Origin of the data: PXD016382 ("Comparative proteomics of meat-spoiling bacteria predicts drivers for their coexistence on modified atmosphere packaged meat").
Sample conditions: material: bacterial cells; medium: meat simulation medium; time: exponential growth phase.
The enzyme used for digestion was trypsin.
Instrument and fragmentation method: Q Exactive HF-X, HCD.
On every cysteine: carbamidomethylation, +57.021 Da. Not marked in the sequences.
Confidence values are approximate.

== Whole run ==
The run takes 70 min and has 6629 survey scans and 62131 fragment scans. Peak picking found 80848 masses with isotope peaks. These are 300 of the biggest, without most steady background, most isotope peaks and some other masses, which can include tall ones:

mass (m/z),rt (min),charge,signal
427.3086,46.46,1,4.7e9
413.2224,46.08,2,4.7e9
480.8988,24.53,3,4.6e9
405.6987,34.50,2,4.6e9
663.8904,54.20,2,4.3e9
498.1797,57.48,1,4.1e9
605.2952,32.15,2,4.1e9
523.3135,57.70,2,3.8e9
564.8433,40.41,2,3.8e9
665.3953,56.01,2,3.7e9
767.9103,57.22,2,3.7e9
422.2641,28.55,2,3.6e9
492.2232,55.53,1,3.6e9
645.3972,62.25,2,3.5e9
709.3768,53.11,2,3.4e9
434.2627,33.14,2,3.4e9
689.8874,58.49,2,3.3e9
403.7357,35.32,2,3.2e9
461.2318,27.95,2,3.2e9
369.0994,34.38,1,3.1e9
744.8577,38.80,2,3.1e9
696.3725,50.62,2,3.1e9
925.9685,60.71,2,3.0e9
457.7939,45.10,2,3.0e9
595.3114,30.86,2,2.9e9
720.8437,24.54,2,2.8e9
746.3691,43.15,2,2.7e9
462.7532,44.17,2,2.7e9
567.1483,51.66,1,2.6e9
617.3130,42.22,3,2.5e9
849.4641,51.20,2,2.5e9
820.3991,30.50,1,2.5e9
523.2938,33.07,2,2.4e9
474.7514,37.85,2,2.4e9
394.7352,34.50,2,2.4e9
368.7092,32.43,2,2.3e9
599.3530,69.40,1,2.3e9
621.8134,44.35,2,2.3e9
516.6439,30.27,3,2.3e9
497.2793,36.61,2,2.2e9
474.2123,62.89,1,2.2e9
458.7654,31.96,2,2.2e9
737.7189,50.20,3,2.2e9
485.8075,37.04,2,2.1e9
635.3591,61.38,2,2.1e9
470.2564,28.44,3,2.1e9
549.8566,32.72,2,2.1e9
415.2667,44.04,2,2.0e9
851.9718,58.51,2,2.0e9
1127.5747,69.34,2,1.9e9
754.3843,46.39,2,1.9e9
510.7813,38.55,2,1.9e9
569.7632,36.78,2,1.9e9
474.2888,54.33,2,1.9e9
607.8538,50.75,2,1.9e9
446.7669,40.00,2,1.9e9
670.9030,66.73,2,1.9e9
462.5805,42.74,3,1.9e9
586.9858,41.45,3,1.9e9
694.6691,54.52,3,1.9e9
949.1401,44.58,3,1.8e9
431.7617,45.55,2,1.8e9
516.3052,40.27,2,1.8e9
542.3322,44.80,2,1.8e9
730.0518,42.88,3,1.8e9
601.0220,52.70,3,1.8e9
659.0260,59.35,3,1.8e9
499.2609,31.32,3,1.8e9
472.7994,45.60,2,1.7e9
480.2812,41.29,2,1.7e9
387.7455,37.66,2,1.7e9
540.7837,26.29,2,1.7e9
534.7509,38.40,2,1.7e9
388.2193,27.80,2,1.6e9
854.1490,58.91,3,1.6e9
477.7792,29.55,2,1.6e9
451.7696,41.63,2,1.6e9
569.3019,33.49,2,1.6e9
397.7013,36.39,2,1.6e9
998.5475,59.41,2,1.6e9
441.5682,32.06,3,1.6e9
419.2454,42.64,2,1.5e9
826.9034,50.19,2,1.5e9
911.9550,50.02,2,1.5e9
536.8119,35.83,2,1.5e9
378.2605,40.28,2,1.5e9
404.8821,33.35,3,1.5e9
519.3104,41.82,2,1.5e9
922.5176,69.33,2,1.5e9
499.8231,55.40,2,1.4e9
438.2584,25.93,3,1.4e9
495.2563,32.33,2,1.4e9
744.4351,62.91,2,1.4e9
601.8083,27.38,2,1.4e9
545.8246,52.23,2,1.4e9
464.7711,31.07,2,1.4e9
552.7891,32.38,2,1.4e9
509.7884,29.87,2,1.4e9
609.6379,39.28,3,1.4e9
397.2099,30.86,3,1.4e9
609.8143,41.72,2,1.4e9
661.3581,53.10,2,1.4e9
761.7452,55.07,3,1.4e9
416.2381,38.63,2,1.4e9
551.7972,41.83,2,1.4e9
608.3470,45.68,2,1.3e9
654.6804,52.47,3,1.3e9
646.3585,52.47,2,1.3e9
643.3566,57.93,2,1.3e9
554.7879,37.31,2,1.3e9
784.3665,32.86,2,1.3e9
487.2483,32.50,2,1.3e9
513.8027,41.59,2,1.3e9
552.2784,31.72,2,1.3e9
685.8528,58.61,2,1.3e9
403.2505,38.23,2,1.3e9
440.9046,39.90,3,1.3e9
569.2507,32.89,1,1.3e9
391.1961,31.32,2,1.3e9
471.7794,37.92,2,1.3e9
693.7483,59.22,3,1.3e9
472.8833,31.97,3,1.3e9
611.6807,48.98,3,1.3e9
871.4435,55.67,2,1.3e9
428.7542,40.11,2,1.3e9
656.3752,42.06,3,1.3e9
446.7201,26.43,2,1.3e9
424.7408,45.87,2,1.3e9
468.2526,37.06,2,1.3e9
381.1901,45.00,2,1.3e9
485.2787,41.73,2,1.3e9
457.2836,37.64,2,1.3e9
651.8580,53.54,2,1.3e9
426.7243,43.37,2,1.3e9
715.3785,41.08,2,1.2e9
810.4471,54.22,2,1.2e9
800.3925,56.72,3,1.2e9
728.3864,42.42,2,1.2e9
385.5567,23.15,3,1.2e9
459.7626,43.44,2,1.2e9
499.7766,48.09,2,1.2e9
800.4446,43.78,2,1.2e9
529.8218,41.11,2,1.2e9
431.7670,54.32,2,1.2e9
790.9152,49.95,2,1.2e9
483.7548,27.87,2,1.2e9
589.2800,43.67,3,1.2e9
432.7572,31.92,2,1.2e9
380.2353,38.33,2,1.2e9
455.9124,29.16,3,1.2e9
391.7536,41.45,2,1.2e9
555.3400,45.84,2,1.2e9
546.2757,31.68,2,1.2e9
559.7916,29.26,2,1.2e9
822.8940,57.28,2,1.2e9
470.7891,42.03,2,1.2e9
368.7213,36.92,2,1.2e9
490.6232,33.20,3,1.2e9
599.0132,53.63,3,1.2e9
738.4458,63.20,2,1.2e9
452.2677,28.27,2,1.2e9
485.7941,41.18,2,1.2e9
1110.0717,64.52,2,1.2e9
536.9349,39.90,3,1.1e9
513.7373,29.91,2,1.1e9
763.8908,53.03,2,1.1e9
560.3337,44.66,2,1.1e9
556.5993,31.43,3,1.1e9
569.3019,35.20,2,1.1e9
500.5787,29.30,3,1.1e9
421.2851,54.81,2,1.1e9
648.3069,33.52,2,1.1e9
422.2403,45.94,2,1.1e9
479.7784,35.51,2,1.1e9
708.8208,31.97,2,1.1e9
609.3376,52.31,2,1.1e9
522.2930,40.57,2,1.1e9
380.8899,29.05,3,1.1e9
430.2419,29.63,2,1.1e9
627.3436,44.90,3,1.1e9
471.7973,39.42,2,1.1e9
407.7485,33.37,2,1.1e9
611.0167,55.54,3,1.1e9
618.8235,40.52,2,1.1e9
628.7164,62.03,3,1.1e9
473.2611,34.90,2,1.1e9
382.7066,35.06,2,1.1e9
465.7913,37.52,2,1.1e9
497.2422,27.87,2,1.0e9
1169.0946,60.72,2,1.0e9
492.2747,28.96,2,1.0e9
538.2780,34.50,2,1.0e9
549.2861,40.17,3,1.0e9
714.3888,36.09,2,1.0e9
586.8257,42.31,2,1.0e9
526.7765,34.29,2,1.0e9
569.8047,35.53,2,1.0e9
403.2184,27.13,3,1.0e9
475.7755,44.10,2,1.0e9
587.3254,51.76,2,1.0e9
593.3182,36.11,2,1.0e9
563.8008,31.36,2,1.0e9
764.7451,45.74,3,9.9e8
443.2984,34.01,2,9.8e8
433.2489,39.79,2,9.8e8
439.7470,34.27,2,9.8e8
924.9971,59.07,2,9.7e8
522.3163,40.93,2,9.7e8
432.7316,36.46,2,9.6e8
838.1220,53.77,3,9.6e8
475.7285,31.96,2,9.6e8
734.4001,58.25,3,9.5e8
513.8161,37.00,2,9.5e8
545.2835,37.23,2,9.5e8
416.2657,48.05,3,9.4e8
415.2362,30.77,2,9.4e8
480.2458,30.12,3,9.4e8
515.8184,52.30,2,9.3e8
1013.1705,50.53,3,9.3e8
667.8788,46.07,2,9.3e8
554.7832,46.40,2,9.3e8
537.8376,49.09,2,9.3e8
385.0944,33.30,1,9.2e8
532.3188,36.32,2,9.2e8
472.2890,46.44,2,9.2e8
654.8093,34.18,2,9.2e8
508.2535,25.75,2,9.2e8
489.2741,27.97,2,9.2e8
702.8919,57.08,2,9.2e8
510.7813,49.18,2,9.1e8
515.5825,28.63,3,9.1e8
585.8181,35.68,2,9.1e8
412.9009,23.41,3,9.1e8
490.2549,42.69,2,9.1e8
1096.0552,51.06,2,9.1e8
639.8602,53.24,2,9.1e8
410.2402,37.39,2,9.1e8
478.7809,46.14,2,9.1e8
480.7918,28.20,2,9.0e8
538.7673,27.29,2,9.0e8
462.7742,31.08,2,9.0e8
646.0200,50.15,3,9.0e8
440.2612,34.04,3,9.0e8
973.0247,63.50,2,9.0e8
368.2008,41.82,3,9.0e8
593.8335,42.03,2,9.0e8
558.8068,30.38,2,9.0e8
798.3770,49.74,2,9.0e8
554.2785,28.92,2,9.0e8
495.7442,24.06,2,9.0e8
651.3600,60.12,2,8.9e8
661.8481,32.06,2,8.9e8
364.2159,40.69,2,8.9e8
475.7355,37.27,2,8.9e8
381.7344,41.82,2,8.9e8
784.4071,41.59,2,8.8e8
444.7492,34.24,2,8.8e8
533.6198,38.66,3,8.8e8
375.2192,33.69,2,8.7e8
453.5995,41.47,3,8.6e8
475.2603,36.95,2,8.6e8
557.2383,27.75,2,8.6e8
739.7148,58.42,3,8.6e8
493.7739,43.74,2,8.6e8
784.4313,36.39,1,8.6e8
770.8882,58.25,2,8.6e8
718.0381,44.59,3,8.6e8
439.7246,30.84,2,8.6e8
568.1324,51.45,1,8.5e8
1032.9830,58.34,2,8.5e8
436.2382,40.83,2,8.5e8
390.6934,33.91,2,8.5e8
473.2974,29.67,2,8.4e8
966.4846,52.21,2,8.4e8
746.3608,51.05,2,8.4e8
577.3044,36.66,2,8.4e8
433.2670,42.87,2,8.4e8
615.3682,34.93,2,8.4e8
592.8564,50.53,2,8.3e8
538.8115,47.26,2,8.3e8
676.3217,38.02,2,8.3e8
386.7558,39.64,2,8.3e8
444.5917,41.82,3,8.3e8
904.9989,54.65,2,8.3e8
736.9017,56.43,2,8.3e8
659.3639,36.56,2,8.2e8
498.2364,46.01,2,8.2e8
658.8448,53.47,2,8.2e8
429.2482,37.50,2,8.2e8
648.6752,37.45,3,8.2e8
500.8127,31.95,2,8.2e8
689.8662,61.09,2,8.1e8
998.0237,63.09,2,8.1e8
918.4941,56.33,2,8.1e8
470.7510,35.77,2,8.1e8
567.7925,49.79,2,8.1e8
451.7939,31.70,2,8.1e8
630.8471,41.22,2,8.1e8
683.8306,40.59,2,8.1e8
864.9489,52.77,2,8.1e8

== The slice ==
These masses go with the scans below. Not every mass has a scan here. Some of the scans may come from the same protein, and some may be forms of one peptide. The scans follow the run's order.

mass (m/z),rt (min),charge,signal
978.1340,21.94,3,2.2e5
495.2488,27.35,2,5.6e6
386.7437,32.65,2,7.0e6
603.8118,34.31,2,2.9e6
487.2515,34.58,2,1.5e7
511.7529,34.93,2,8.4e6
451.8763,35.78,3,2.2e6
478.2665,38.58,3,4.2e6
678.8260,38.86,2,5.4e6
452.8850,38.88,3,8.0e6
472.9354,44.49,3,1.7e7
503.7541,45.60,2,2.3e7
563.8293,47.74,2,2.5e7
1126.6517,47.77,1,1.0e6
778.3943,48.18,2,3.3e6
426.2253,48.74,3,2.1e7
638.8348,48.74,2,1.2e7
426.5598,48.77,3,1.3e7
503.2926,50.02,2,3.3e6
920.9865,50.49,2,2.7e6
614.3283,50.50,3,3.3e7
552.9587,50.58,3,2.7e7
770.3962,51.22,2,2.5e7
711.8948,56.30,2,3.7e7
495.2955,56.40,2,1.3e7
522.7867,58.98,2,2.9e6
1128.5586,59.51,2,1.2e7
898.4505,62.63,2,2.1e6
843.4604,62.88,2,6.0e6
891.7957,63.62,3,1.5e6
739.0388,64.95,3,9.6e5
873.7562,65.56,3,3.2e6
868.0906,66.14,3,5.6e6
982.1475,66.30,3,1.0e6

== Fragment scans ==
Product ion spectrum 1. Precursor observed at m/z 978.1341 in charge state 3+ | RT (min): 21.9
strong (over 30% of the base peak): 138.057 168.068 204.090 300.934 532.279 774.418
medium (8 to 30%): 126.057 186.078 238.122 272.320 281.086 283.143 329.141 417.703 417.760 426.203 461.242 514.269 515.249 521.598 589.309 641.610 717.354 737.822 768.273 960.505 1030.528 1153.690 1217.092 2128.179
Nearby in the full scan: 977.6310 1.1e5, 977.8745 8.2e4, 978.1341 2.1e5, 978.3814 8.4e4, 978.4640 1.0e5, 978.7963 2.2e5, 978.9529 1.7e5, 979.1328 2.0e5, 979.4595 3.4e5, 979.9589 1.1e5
Ions assigned: nothing assigned
Best match: unidentified

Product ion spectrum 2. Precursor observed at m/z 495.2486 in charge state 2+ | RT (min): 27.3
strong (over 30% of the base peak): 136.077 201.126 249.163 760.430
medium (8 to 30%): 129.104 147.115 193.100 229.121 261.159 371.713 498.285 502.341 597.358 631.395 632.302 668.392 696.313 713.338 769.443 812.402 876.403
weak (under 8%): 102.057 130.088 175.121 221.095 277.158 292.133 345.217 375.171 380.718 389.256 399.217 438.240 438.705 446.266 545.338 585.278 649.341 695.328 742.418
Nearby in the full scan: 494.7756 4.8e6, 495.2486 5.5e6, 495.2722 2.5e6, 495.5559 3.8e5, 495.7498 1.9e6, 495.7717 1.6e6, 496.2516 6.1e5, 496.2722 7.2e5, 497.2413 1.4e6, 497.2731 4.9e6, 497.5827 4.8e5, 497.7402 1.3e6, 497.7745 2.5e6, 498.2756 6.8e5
Ions assigned: 129.104 y_1-H2O+, 130.088 y_1-NH3+, 136.077 immonium Y, 147.115 y_1+, 249.163 a_2+, 277.158 b_2+, 438.240 y_3+, 438.705 y_6++, 585.278 y_4+, 649.341 y_5-CH4SO+, 696.313 y_5-NH3+, 713.338 y_5+, 812.402 y_6-CH4SO+, 876.403 y_6+
Best match: LYQM[Oxidation]YQK 0.99

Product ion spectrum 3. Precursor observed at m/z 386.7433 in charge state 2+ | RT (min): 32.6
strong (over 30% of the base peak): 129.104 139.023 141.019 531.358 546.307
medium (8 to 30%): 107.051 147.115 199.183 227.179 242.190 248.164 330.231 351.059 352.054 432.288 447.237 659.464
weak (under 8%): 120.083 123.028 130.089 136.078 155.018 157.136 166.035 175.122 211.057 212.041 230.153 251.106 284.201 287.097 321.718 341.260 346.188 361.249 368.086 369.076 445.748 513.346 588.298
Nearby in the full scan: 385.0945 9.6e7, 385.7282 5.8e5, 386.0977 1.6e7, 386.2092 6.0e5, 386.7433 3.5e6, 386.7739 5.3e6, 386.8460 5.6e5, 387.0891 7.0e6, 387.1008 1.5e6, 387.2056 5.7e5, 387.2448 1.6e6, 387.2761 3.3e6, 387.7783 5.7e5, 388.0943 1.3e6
Ions assigned: 175.122 y_1+, 199.183 a_2+, 227.179 b_2+, 346.188 y_4+, 447.237 y_5+, 546.307 y_6+
Best match: LLVTGGGR 0.98
Another precursor seems to contribute: LKVALTK [z=2] - 147.115 y_1+, 242.190 b_2+, 248.164 y_2+, 341.260 b_3+, 361.249 y_3+, 432.288 y_4+, 531.358 y_5+

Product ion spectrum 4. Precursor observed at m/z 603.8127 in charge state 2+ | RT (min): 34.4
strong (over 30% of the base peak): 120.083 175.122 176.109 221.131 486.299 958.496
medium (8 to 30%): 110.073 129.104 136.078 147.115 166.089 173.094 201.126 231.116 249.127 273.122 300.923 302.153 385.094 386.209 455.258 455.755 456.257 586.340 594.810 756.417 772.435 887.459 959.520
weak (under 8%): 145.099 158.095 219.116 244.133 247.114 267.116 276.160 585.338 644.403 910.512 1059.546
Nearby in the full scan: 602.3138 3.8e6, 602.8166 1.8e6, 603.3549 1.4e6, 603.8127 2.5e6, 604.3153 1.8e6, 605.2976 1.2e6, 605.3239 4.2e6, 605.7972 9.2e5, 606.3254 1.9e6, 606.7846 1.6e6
Ions assigned: 120.083 immonium F, 129.104 y_1-H2O+, 145.099 int. TA-CO, 147.115 y_1+, 173.094 int. TA, 221.131 a_2+, 231.116 b_2-H2O+, 249.127 b_2+, 276.160 y_2+, 302.153 b_3-H2O+, 486.299 y_4+, 594.810 prec-H2O++, 772.435 y_7+, 887.459 y_8+, 958.496 y_9+, 1059.546 y_10+
Best match: FTAN[Deamidated]GTQPLEK 0.99

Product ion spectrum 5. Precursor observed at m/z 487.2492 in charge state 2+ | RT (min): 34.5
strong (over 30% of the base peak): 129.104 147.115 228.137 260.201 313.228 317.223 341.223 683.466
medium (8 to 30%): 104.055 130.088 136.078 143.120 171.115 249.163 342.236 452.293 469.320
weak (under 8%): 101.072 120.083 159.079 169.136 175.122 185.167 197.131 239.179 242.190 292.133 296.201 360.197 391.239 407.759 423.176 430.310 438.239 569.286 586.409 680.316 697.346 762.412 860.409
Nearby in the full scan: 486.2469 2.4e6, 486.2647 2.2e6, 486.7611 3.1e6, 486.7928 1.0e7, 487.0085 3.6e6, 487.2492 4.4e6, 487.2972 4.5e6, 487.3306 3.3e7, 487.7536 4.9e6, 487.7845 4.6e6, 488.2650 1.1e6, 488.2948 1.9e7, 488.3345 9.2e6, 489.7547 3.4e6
Against scan 2, this peptide measures about 16.00 Da lighter. Shared peaks include scan 2's y_1+ and y_3+. Moved by the same mass: that scan's y_4+ to 569.286, y_5+ to 697.346, y_6+ to 860.409.
Ions assigned: 101.072 immonium Q, 104.055 immonium M, 129.104 y_1-H2O+, 130.088 y_1-NH3+, 136.078 immonium Y, 147.115 y_1+, 249.163 a_2+, 423.176 int. YQM, 438.239 y_3+, 569.286 y_4+, 680.316 y_5-NH3+, 697.346 y_5+, 860.409 y_6+
Best match: LYQMYQK 0.99

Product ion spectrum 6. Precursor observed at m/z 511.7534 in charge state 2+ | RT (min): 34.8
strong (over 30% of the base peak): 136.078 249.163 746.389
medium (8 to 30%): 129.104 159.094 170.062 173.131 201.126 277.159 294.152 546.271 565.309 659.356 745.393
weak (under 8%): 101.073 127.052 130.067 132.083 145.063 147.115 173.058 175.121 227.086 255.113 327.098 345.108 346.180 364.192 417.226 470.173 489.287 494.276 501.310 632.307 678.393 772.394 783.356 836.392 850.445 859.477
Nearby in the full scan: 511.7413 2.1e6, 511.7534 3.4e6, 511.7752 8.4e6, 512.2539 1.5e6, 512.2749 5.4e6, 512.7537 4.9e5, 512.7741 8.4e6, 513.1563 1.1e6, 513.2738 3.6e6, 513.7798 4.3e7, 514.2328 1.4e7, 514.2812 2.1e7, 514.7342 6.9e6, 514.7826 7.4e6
Ions assigned: 129.104 y_1-H2O+, 145.063 a_2+, 147.115 y_1+, 173.058 b_2+, 294.152 y_2+, 327.098 b_4-H2O+, 345.108 b_4+, 494.276 y_4+, 501.310 y_5-CH4SO+, 565.309 y_5+, 678.393 y_6+, 850.445 y_8+
Best match: GDGDIASLM[Oxidation]K 0.90
Another precursor seems to contribute: YISIENQR [z=2] - 175.121 y_1+, 277.159 b_2+, 364.192 b_3+, 417.226 y_3+, 546.271 y_4+, 659.356 y_5+, 746.389 y_6+, 859.477 y_7+

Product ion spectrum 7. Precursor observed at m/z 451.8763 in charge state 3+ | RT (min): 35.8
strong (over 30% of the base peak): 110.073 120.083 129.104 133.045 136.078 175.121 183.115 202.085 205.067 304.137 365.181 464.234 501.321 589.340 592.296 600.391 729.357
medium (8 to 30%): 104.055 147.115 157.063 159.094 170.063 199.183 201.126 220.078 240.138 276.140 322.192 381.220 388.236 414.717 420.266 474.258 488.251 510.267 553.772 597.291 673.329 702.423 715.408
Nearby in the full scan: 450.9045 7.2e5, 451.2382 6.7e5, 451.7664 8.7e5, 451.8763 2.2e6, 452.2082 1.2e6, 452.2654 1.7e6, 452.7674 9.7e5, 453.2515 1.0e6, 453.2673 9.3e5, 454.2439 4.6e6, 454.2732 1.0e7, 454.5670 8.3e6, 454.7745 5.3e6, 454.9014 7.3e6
Ions assigned: 104.055 immonium M, 110.073 immonium H, 120.083 immonium F, 133.045 a_1+, 175.121 y_1+, 220.078 a_2+, 365.181 y_6++, 414.717 y_7++, 464.234 y_4+, 488.251 y_8++, 553.772 y_9++, 592.296 y_5+, 597.291 y_10++, 729.357 y_6+
Best match: CSMFVHQTMGR 0.90
Another precursor seems to contribute: M[Oxidation]GVVLAAAR [z=2] - 205.067 b_2+, 304.137 b_3+, 388.236 y_4+, 501.321 y_5+, 600.391 y_6+

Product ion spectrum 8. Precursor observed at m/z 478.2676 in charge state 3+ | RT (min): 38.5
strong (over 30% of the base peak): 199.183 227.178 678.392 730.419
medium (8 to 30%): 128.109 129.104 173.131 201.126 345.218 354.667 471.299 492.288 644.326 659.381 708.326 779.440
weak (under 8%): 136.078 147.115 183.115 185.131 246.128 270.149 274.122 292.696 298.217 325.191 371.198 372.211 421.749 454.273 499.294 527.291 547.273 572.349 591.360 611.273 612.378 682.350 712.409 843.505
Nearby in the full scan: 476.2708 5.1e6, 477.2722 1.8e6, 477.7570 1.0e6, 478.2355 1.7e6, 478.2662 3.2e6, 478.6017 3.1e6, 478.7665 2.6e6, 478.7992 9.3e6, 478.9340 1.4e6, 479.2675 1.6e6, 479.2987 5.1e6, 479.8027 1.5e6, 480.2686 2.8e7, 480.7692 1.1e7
Ions assigned: 354.667 y_6++, 471.299 a_4+, 499.294 b_4+, 547.273 y_5-CH4SO+, 611.273 y_5+, 612.378 b_5+, 644.326 y_6-CH4SO+, 708.326 y_6+
Best match: IKQEIIPSMM[Oxidation]AR 0.55 / IKQEIIPSM[Oxidation]MAR 0.35
Same sequence; the site is what is uncertain.

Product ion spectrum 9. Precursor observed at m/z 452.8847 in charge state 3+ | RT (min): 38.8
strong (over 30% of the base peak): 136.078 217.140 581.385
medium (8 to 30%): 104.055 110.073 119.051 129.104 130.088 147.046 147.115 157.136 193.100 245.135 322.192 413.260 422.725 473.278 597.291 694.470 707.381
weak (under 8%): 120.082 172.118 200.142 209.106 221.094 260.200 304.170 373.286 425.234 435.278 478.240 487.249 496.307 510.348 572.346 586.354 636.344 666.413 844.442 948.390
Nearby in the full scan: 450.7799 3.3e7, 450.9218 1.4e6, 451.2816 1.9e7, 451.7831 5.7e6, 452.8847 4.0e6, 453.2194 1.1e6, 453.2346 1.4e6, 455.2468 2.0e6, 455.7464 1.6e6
Ions assigned: 110.073 immonium H, 120.082 immonium F, 129.104 y_1-H2O+, 130.088 y_1-NH3+, 136.078 immonium Y, 147.115 y_1+, 193.100 a_2+, 209.106 int. HA, 221.094 b_2+, 422.725 y_7++, 478.240 y_8-H2O++, 487.249 y_8++, 597.291 y_10++, 636.344 y_5+, 707.381 y_6+, 844.442 y_7+
Best match: YGYEHAFDQVK 0.99

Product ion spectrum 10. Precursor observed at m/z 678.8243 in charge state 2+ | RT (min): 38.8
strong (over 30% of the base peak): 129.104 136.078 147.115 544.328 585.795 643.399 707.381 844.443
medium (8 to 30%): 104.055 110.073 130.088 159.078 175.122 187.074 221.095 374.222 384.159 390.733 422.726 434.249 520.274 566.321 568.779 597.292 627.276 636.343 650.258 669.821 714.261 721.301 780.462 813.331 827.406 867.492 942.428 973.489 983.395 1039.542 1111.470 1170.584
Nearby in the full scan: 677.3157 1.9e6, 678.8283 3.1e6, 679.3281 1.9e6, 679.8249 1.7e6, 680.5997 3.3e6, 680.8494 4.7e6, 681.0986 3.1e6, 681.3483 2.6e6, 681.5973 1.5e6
Same neutral mass as scan 9, at another charge and at about the same time. The peaks in common include that scan's b_2+, y_1+, y_5+, y_6+, y_7+, y_7++ and y_10++.
Ions assigned: 110.073 immonium H, 129.104 y_1-H2O+, 130.088 y_1-NH3+, 136.078 immonium Y, 147.115 y_1+, 221.095 b_2+, 384.159 b_3+, 422.726 y_7++, 568.779 y_9++, 597.292 y_10++, 636.343 y_5+, 650.258 b_5+, 669.821 prec-H2O++, 707.381 y_6+, 721.301 b_6+, 827.406 y_7-NH3+, 844.443 y_7+, 973.489 y_8+, 983.395 b_8+, 1111.470 b_9+
Best match: YGYEHAFDQVK 0.99

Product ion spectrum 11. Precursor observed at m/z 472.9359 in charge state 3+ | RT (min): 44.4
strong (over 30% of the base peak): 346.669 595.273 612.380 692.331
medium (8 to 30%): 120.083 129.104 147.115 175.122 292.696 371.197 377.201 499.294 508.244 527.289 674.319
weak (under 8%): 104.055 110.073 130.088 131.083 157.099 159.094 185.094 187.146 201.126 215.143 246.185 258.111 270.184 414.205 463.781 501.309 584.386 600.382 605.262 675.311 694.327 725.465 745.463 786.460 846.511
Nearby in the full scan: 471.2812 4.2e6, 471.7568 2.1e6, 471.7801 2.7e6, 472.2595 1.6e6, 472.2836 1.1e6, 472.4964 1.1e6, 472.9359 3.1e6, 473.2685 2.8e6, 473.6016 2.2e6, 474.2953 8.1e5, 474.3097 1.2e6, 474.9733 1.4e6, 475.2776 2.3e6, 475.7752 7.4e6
Ions assigned: 104.055 immonium M, 157.099 int. PS-CO, 175.122 y_1+, 185.094 int. PS, 258.111 int. QE, 346.669 y_6++, 371.197 int. QEI, 377.201 y_3+, 499.294 b_4+, 508.244 y_4+, 584.386 a_5+, 595.273 y_5+, 612.380 b_5+, 674.319 y_6-H2O+, 692.331 y_6+, 725.465 b_6+
Best match: IKQEIIPSMMAR 0.99

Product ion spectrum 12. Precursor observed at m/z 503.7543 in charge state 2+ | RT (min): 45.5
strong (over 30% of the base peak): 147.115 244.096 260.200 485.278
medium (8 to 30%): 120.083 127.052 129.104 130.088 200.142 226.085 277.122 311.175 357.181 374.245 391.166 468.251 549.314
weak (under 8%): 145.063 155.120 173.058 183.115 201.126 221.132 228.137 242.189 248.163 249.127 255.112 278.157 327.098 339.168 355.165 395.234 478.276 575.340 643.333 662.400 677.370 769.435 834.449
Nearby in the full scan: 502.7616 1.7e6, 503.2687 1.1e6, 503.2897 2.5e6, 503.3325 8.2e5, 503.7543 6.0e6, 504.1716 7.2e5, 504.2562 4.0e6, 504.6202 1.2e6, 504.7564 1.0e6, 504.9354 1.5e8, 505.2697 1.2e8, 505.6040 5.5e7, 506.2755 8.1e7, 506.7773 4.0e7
Relative to scan 6, the neutral mass is about 16.00 Da lighter. The peaks in common include that scan's b_2+ and y_1+. Shifted by that mass: scan 6's y_2+ to 278.157, y_4+ to 478.276, y_5+ to 549.314, y_6+ to 662.400, y_8+ to 834.449.
Ions assigned: 129.104 y_1-H2O+, 130.088 y_1-NH3+, 145.063 a_2+, 147.115 y_1+, 173.058 b_2+, 278.157 y_2+, 327.098 b_4-H2O+, 478.276 y_4+, 549.314 y_5+, 662.400 y_6+, 834.449 y_8+
Best match: GDGDIASLMK 0.99

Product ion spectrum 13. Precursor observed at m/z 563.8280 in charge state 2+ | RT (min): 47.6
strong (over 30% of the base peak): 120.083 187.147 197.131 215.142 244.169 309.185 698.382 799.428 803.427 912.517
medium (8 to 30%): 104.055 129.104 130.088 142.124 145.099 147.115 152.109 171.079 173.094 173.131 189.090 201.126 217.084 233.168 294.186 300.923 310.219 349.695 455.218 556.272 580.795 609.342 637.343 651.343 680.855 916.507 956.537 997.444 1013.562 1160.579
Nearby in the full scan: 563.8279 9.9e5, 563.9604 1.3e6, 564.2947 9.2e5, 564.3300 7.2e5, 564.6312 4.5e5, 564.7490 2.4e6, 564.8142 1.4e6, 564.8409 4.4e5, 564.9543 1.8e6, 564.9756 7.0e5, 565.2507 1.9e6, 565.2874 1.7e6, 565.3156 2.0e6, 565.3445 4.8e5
Ions assigned: 129.104 y_1-H2O+, 130.088 y_1-NH3+, 147.115 y_1+, 187.147 a_2+, 197.131 b_2-H2O+, 215.142 b_2+, 244.169 y_2+, 310.219 b_3-H2O+, 349.695 y_6++, 455.218 int. PDEL, 698.382 y_6+, 799.428 y_7+, 912.517 y_8+, 1013.562 y_9+
Best match: LTLTPDELPK 0.99
Another precursor seems to contribute: TDISIDEIGHATVYR [z=3] - 217.084 b_2+, 609.342 y_5+, 803.427 y_7+, 916.507 y_8+, 1160.579 y_10+

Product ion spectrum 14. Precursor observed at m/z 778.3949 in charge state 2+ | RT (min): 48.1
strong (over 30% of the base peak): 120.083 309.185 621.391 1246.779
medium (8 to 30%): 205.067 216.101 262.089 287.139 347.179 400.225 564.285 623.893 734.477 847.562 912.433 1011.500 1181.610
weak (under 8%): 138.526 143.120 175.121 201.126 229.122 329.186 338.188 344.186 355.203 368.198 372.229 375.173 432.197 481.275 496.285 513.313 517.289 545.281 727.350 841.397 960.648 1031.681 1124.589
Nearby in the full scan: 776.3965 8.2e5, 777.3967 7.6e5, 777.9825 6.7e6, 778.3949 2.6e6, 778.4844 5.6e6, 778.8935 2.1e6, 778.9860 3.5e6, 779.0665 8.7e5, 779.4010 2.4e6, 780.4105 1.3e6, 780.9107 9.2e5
Ions assigned: 175.121 y_1+, 205.067 b_2+, 262.089 b_3+, 338.188 y_2+, 347.179 a_4+, 368.198 b_5-CH4SO+, 375.173 b_4+, 432.197 b_5+, 517.289 a_6+, 545.281 b_6+, 564.285 y_4+, 727.350 y_5+, 841.397 y_6+, 912.433 y_7+, 1011.500 y_8+, 1124.589 y_9+, 1181.610 y_10+
Best match: M[Oxidation]GGIGLVANYPEYR 0.99

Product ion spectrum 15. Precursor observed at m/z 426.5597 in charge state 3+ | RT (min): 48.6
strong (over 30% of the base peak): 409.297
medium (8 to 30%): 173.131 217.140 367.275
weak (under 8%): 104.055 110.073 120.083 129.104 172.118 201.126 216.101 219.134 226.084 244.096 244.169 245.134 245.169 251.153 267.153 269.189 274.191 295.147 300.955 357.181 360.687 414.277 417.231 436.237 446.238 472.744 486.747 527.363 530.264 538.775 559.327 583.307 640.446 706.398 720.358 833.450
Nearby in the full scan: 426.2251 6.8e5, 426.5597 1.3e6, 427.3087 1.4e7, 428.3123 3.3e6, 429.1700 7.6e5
Ions assigned: 110.073 immonium H, 120.083 immonium F, 173.131 a_2+, 201.126 b_2+, 357.181 int. LNE, 360.687 y_5++, 417.231 y_6++, 436.237 y_3+, 472.744 y_7-H2O++, 530.264 y_8-NH3++, 538.775 y_8++, 583.307 y_4+, 720.358 y_5+, 833.450 y_6+
Best match: SLNELHFFNR via the M+1 peak 0.99

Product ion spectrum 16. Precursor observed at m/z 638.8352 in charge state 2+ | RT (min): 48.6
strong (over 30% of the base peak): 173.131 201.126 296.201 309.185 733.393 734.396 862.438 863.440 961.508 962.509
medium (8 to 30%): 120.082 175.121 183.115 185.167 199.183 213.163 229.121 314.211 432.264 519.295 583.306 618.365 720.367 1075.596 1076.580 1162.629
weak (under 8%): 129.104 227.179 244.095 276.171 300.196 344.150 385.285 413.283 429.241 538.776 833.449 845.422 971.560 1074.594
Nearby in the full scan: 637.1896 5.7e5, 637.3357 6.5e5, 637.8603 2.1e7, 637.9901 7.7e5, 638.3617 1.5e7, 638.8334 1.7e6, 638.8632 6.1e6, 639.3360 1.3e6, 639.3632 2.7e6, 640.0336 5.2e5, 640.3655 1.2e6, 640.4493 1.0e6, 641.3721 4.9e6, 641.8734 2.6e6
Ions assigned: 120.082 immonium F, 173.131 a_2+, 175.121 y_1+, 183.115 b_2-H2O+, 201.126 b_2+, 538.776 y_8++, 583.306 y_4+, 720.367 y_5+, 833.449 y_6+
Best match: SLNELHFFNR 0.99
Another precursor seems to contribute: ISIVEDVSGVTR [z=2] - 276.171 y_2+, 314.211 b_3+, 413.283 b_4+, 432.264 y_4+, 519.295 y_5+, 618.365 y_6+, 733.393 y_7+, 862.438 y_8+, 961.508 y_9+, 1074.594 y_10+

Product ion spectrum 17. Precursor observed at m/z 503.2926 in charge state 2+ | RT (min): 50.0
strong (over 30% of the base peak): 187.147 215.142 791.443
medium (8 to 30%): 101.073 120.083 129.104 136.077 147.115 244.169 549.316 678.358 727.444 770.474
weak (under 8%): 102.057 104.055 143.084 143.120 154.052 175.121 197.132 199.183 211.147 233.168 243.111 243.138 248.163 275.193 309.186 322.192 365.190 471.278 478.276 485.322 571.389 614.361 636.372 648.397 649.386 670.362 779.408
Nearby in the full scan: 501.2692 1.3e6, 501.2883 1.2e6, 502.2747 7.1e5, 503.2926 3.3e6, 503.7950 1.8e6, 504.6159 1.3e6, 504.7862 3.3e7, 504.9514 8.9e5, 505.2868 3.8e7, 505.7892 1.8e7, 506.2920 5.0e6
Ions assigned: 102.057 immonium E, 104.055 immonium M, 129.104 y_1-H2O+, 147.115 y_1+, 187.147 a_2+, 197.132 b_2-H2O+, 215.142 b_2+, 243.138 int. LE, 365.190 y_3+, 478.276 y_4+, 549.316 y_5+, 614.361 y_6-CH4SO+, 678.358 y_6+, 727.444 y_7-CH4SO+, 791.443 y_7+
Best match: TILEALM[Oxidation]AK 0.99

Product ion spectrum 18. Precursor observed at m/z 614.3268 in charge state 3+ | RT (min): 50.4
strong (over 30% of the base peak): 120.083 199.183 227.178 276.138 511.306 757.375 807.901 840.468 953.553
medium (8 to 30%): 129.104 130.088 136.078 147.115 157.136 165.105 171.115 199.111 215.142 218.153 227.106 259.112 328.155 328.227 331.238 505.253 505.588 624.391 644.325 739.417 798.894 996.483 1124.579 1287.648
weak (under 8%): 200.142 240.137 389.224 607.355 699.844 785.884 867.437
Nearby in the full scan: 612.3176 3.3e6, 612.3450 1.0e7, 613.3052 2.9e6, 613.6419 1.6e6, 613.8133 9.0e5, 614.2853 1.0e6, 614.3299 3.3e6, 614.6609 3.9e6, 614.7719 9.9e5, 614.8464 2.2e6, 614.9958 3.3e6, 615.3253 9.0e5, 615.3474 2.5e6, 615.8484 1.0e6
Ions assigned: 120.083 immonium F, 129.104 y_1-H2O+, 130.088 y_1-NH3+, 136.078 immonium Y, 147.115 y_1+, 171.115 int. TP-CO, 199.111 int. TP, 199.183 a_2+, 200.142 y_2-H2O+, 215.142 int. IT, 218.153 y_2+, 227.106 int. PE, 227.178 b_2+, 328.155 int. TPE, 328.227 b_3+, 331.238 y_3+, 505.253 y_12+++, 505.588 y_12+++ iso1, 607.355 y_5+, 644.325 y_10++, 699.844 y_11-H2O++, 757.375 y_12++, 798.894 y_13-H2O++, 807.901 y_13++, 867.437 y_7+, 996.483 y_8+, 1124.579 y_9+, 1287.648 y_10+
Best match: IITPEYKEEMFELAK 0.99
Another precursor seems to contribute: FQLTDIPAAPR [z=2] - 276.138 b_2+, 389.224 b_3+, 511.306 y_5+, 624.391 y_6+, 739.417 y_7+, 840.468 y_8+, 953.553 y_9+

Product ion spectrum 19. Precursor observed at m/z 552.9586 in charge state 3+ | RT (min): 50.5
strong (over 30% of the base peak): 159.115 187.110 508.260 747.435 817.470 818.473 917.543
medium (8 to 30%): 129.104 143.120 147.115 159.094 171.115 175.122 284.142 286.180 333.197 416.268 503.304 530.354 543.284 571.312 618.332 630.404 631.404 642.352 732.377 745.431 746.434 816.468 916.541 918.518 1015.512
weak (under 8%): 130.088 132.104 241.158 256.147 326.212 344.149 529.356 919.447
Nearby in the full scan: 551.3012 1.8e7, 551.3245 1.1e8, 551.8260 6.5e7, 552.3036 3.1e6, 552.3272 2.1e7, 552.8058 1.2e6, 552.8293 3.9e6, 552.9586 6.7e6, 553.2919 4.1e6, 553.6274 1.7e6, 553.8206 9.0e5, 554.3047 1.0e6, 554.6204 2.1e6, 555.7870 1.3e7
Ions assigned: 129.104 y_1-H2O+, 130.088 y_1-NH3+, 147.115 y_1+, 159.094 immonium W, 333.197 y_2+, 503.304 y_4+, 508.260 y_8++, 571.312 b_5+, 618.332 y_5+, 642.352 b_6+, 732.377 y_6+, 1015.512 y_8+
Best match: VKDEVAPWNDGLWK 0.99

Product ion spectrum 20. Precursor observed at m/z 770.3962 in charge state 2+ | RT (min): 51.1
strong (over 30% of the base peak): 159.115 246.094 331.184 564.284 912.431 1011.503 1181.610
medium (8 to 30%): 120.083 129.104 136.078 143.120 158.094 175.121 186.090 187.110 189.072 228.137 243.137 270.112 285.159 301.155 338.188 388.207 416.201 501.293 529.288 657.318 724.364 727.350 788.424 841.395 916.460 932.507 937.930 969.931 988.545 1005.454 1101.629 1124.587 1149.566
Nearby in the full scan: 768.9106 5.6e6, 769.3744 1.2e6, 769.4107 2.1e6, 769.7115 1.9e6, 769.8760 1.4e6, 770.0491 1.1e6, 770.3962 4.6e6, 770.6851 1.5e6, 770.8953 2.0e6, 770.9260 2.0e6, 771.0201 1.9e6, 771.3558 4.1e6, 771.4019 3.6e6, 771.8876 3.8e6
Compared with scan 14, the neutral mass is about 16.00 Da lighter. Recurring here: scan 14's y_2+, y_4+, y_5+, y_6+, y_7+, y_8+, y_9+ and y_10+. Moved by the same mass: that scan's b_2+ to 189.072, b_3+ to 246.094, b_5+ to 416.201, b_6+ to 529.288.
Ions assigned: 136.078 immonium Y, 158.094 y_1-NH3+, 175.121 y_1+, 186.090 int. AN, 189.072 b_2+, 228.137 int. GGI, 246.094 b_3+, 285.159 int. VAN, 338.188 y_2+, 388.207 a_5+, 416.201 b_5+, 501.293 a_6+, 529.288 b_6+, 564.284 y_4+, 727.350 y_5+, 841.395 y_6+, 912.431 y_7+, 1011.503 y_8+, 1124.587 y_9+, 1181.610 y_10+
Best match: MGGIGLVANYPEYR 0.99

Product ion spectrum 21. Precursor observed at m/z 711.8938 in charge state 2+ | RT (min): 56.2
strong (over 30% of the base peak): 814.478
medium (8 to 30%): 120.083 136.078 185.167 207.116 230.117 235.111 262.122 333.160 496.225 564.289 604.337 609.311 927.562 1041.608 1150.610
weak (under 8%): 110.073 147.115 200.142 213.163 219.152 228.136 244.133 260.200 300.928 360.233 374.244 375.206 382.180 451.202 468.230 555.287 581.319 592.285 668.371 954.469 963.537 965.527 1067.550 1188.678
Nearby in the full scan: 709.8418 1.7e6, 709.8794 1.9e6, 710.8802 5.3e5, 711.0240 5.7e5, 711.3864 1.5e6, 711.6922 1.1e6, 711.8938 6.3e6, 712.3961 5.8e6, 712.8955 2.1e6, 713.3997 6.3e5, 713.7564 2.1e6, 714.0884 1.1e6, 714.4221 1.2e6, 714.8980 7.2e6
Ions assigned: 120.083 immonium F, 136.078 immonium Y, 147.115 y_1+, 200.142 int. NI-CO, 207.116 a_2+, 228.136 int. NI, 235.111 b_2+, 260.200 y_2+, 262.122 int. FN, 333.160 int. AFN, 374.244 y_3+, 375.206 int. FNI, 382.180 b_3+, 468.230 a_4+, 496.225 b_4+, 555.287 int. PITEN, 581.319 a_5+, 592.285 b_5-NH3+, 604.337 y_5+, 609.311 b_5+, 668.371 int. PITENL, 814.478 y_7+, 927.562 y_8+, 1041.608 y_9+, 1188.678 y_10+
Best match: YAFNIPITENLK 0.99

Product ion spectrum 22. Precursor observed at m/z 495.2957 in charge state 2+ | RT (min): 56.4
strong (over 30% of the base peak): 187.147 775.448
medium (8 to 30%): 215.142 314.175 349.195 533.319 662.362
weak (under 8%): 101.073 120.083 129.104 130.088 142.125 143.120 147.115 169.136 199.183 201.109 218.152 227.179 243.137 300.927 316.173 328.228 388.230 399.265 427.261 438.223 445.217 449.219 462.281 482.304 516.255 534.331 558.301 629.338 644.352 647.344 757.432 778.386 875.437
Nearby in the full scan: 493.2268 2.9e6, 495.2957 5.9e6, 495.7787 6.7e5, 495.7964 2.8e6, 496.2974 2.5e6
Compared with scan 17, this peptide measures about 15.99 Da lighter. The peaks in common include scan 17's b_2+ and y_1+. Moved by the same mass: that scan's y_3+ to 349.195, y_4+ to 462.281, y_5+ to 533.319, y_6+ to 662.362, y_7+ to 775.448.
Ions assigned: 129.104 y_1-H2O+, 130.088 y_1-NH3+, 147.115 y_1+, 187.147 a_2+, 199.183 int. IL-CO, 215.142 b_2+, 218.152 y_2+, 227.179 int. IL, 243.137 int. LE, 314.175 int. LEA, 316.173 int. ALM, 328.228 b_3+, 349.195 y_3+, 388.230 y_7++, 427.261 int. ILEA, 445.217 int. EALM, 462.281 y_4+, 533.319 y_5+, 644.352 y_6-H2O+, 662.362 y_6+, 757.432 y_7-H2O+, 775.448 y_7+
Best match: TILEALMAK 0.99

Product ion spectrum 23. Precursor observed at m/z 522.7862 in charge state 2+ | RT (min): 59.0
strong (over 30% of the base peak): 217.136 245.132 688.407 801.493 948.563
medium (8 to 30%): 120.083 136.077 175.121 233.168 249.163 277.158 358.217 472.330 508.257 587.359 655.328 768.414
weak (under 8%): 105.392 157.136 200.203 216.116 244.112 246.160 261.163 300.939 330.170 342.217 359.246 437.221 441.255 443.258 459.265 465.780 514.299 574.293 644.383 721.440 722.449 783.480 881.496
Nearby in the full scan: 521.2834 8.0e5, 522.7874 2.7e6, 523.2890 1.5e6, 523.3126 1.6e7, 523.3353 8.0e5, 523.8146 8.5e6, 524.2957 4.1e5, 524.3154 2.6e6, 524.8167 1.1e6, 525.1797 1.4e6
Ions assigned: 120.083 immonium F, 136.077 immonium Y, 175.121 y_1+, 249.163 a_2+, 277.158 b_2+, 437.221 y_3+, 441.255 y_7++, 508.257 y_4+, 655.328 y_5+, 768.414 y_6+, 881.496 y_7+
Best match: YLLFAFDR 0.99
Another precursor seems to contribute: PFITDILAR [z=2] - 245.132 b_2+, 246.160 y_2+, 358.217 b_3+, 359.246 y_3+, 459.265 b_4+, 472.330 y_4+, 574.293 b_5+, 587.359 y_5+, 688.407 y_6+, 801.493 y_7+, 948.563 y_8+

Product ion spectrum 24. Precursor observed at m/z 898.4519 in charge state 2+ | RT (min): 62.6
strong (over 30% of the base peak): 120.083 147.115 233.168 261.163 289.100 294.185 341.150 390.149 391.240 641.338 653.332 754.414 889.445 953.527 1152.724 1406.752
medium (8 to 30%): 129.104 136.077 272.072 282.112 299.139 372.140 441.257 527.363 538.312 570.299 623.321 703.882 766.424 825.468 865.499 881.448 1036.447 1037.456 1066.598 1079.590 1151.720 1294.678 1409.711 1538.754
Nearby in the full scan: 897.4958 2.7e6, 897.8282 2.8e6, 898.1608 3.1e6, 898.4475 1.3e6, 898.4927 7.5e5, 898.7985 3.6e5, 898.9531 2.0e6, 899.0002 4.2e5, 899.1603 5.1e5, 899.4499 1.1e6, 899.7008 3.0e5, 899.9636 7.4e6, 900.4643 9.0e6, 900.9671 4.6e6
Ions assigned: 120.083 immonium F, 129.104 y_1-H2O+, 147.115 y_1+, 272.072 b_2-NH3+, 289.100 b_2+, 294.185 y_2+, 341.150 int. PDQ, 372.140 b_3-H2O+, 390.149 b_3+, 441.257 y_3+, 570.299 y_4+, 623.321 y_5-H2O+, 641.338 y_5+, 653.332 int. PDQIQA, 703.882 y_12++, 825.468 y_7+, 889.445 prec-H2O++, 953.527 y_8+, 1066.598 y_9+, 1406.752 y_12+
Best match: QCTPDQIQALAEFFK 0.99

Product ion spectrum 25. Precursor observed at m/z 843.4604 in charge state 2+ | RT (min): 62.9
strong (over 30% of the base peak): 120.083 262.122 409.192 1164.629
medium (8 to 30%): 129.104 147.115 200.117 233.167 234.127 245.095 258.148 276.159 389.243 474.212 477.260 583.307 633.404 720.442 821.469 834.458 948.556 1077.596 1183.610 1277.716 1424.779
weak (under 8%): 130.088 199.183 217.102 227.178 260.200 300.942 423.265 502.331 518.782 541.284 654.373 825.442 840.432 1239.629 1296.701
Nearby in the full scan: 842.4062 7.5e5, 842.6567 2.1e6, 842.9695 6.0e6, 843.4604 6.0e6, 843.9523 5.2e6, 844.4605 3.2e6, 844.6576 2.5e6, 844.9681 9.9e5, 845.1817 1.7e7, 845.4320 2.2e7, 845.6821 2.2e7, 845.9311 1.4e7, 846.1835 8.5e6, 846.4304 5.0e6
Ions assigned: 120.083 immonium F, 129.104 y_1-H2O+, 130.088 y_1-NH3+, 147.115 y_1+, 234.127 a_2+, 245.095 b_2-NH3+, 260.200 y_2+, 262.122 b_2+, 409.192 b_3+, 423.265 y_3+, 633.404 y_5+, 720.442 y_6+, 948.556 y_8+, 1077.596 y_9+, 1164.629 y_10+, 1277.716 y_11+, 1424.779 y_12+
Best match: FNFISEIDSPLYLK 0.90

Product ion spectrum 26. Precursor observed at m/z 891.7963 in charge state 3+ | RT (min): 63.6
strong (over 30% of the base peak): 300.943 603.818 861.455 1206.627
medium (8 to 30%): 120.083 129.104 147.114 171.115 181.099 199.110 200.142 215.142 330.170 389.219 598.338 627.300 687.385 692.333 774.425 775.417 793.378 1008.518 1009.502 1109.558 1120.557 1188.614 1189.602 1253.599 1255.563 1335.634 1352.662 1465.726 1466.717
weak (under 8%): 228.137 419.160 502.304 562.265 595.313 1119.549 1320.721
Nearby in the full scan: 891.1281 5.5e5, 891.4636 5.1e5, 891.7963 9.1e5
Ions assigned: 120.083 immonium F, 129.104 y_1-H2O+, 147.114 y_1+, 171.115 int. PT-CO, 181.099 int. PT-H2O, 199.110 int. PT, 200.142 int. LN-CO, 215.142 int. TL, 228.137 int. LN, 330.170 int. TLD, 389.219 y_3+, 502.304 y_4+, 595.313 y_11-NH3++, 603.818 y_11++, 627.300 b_11++, 687.385 y_6+, 692.333 b_6+, 774.425 y_7+, 793.378 b_7+, 861.455 y_8+, 1008.518 y_9+, 1109.558 y_10+, 1120.557 b_10-H2O+, 1188.614 y_11-H2O+, 1189.602 y_11-NH3+, 1206.627 y_11+, 1253.599 b_11+, 1335.634 b_12-NH3+, 1352.662 b_12+, 1465.726 b_13+
Best match: DKSDFVTMTLDVLPTFSSGQLNQK via the M+2 peak 0.99

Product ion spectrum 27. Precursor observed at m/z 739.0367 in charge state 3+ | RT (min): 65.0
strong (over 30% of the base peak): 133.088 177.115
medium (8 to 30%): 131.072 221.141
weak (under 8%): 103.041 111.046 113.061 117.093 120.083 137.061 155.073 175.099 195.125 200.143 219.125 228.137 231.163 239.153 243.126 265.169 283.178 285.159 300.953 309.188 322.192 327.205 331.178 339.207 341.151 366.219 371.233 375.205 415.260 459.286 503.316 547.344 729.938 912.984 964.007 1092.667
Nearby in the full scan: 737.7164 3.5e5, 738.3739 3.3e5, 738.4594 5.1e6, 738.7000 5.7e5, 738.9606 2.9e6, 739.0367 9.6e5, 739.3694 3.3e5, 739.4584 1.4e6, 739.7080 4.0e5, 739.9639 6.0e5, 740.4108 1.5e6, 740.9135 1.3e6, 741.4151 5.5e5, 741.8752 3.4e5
Ions assigned: 120.083 immonium F, 322.192 y_2+, 912.984 y_15++
Best match: QCTPDQIQALAEFFKDFR via the M+1 peak 0.25 / other 0.75

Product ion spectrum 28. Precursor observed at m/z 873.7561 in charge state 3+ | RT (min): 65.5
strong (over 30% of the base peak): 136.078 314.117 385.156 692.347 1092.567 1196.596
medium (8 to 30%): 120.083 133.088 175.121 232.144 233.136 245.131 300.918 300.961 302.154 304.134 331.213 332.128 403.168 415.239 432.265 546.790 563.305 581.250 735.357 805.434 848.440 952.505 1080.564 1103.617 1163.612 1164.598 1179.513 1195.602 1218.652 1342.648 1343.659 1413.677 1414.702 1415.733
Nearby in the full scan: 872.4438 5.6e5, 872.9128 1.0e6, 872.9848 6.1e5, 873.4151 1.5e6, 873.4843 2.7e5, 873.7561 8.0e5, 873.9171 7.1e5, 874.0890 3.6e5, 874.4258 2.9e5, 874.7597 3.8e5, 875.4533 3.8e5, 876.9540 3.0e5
Ions assigned: 120.083 immonium F, 136.078 immonium Y, 175.121 y_1+, 546.790 y_8++, 581.250 b_10-H2O++, 735.357 y_5+, 848.440 y_6+, 1092.567 y_8+, 1163.612 y_9+
Best match: TM[Oxidation]NEKEDDLSYLAPFLYSFYR via the M+1 peak 0.60 / other 0.40

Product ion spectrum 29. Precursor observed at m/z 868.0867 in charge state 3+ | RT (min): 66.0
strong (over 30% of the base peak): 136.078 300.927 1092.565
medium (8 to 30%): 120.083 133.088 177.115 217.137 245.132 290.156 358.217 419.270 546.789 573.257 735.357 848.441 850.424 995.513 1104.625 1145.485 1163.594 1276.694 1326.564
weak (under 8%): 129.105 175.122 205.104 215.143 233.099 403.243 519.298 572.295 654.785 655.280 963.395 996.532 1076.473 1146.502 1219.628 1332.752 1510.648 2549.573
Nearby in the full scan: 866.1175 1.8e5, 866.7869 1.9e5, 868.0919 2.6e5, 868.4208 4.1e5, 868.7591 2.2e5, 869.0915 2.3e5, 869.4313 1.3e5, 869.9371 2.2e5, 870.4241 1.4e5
Ions assigned: 120.083 immonium F, 136.078 immonium Y, 175.122 y_1+, 205.104 a_2+, 217.137 int. PF-CO, 233.099 b_2+, 245.132 int. PF, 358.217 int. PFL, 546.789 y_8++, 572.295 y_4+, 573.257 b_10-H2O++, 654.785 b_11-H2O++, 655.280 b_11-NH3++, 735.357 y_5+, 848.441 y_6+, 963.395 b_8+, 995.513 y_7+, 1076.473 b_9+, 1092.565 y_8+, 1145.485 b_10-H2O+, 1163.594 y_9+, 1276.694 y_10+, 1326.564 b_11+
Best match: TMNEKEDDLSYLAPFLYSFYR 0.90

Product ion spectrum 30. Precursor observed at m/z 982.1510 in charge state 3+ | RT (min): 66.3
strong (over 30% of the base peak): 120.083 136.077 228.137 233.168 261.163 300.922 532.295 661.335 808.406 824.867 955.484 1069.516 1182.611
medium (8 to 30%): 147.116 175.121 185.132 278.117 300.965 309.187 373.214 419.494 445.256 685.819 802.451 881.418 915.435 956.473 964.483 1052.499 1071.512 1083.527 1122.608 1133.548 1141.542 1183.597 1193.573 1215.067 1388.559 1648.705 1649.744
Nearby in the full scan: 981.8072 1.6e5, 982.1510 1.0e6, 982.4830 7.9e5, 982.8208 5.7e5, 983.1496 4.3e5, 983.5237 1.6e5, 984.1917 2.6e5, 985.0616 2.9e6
Ions assigned: 120.083 immonium F, 136.077 immonium Y, 175.121 y_1+, 228.137 int. IN, 233.168 a_2+, 261.163 b_2+, 278.117 int. NY, 445.256 y_4+, 532.295 y_5+, 661.335 y_6+, 685.819 b_11++, 808.406 y_7+, 824.867 b_13++, 881.418 b_14++, 955.484 y_8+, 1052.499 y_9-NH3+, 1069.516 y_9+, 1182.611 y_10+, 1648.705 b_13+
Best match: FLYSAFHQFDNYDIINFFESNGVR via the M+1 peak 0.90

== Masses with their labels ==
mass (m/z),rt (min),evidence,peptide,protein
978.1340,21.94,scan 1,unknown,-
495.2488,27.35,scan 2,LYQM[Oxidation]YQK,GNAT family N-acetyltransferase (A0AAW9JYM9)
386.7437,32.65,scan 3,LLVTGGGR,NAD(P)/FAD-dependent oxidoreductase (A0AAW9JRN5)
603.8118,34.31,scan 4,FTAN[Deamidated]GTQPLEK,NAD(P)/FAD-dependent oxidoreductase (A0AAW9JRN5)
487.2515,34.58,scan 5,LYQMYQK,GNAT family N-acetyltransferase (A0AAW9JYM9)
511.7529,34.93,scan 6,GDGDIASLM[Oxidation]K,GNAT family N-acetyltransferase (A0AAW9JYM9)
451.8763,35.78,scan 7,CSMFVHQTMGR,NAD(P)/FAD-dependent oxidoreductase (A0AAW9JRN5)
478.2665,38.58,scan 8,IKQEIIPSMM[Oxidation]AR (site uncertain),GNAT family N-acetyltransferase (A0AAW9JYM9)
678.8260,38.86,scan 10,YGYEHAFDQVK,GNAT family N-acetyltransferase (A0AAW9JYM9)
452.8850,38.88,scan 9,YGYEHAFDQVK,GNAT family N-acetyltransferase (A0AAW9JYM9)
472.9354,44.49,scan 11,IKQEIIPSMMAR,GNAT family N-acetyltransferase (A0AAW9JYM9)
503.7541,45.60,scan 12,GDGDIASLMK,GNAT family N-acetyltransferase (A0AAW9JYM9)
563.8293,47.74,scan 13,LTLTPDELPK,GNAT family N-acetyltransferase (A0AAW9JYM9)
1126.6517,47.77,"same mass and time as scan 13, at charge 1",LTLTPDELPK,GNAT family N-acetyltransferase (A0AAW9JYM9)
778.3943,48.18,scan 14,M[Oxidation]GGIGLVANYPEYR,GNAT family N-acetyltransferase (A0AAW9JYM9)
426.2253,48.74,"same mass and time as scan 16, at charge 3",SLNELHFFNR,GNAT family N-acetyltransferase (A0AAW9JYM9)
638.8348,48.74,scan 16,SLNELHFFNR,GNAT family N-acetyltransferase (A0AAW9JYM9)
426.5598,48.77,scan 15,SLNELHFFNR via the M+1 peak,GNAT family N-acetyltransferase (A0AAW9JYM9)
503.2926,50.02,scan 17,TILEALM[Oxidation]AK,NAD(P)/FAD-dependent oxidoreductase (A0AAW9JRN5)
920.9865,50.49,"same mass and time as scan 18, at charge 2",IITPEYKEEMFELAK,GNAT family N-acetyltransferase (A0AAW9JYM9)
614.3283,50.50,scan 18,IITPEYKEEMFELAK,GNAT family N-acetyltransferase (A0AAW9JYM9)
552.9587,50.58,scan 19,VKDEVAPWNDGLWK,GNAT family N-acetyltransferase (A0AAW9JYM9)
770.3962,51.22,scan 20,MGGIGLVANYPEYR,GNAT family N-acetyltransferase (A0AAW9JYM9)
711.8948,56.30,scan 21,YAFNIPITENLK,GNAT family N-acetyltransferase (A0AAW9JYM9)
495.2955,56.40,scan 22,TILEALMAK,NAD(P)/FAD-dependent oxidoreductase (A0AAW9JRN5)
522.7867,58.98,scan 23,YLLFAFDR,NAD(P)/FAD-dependent oxidoreductase (A0AAW9JRN5)
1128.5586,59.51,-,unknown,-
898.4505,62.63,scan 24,QCTPDQIQALAEFFK,NAD(P)/FAD-dependent oxidoreductase (A0AAW9JRN5)
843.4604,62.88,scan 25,FNFISEIDSPLYLK,GNAT family N-acetyltransferase (A0AAW9JYM9)
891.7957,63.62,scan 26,DKSDFVTMTLDVLPTFSSGQLNQK via the M+2 peak,NAD(P)/FAD-dependent oxidoreductase (A0AAW9JRN5)
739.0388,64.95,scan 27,QCTPDQIQALAEFFKDFR via the M+1 peak (only a guess),"NAD(P)/FAD-dependent oxidoreductase (A0AAW9JRN5), if the peptide is right"
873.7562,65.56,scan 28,TM[Oxidation]NEKEDDLSYLAPFLYSFYR via the M+1 peak (uncertain),"GNAT family N-acetyltransferase (A0AAW9JYM9), if the peptide is right"
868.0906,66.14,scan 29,TMNEKEDDLSYLAPFLYSFYR,GNAT family N-acetyltransferase (A0AAW9JYM9)
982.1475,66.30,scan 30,FLYSAFHQFDNYDIINFFESNGVR via the M+1 peak,NAD(P)/FAD-dependent oxidoreductase (A0AAW9JRN5)

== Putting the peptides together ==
- Scans 2, 5, 6, 8, 9, 10, 11, 12, 13, 14, 15, 16, 18, 19, 20, 21, 25 and 29: 12 peptides of GNAT family N-acetyltransferase (RAK27_01375, A0AAW9JYM9). These scans cover residues 6-32, 74-97, 102-122, 124-144, 167-173, 272-283, 294-321 and 363-372 of its 398 residues. Scan 28 may belong here too.
- Scans 3, 4, 7, 17, 22, 23, 24, 26 and 30: 8 peptides of NAD(P)/FAD-dependent oxidoreductase (RAK27_01100, A0AAW9JRN5). These scans cover residues 42-49, 71-94, 112-120, 253-287, 312-319, 330-344 and 348-358 of its 421 residues. Scan 27 may belong here too.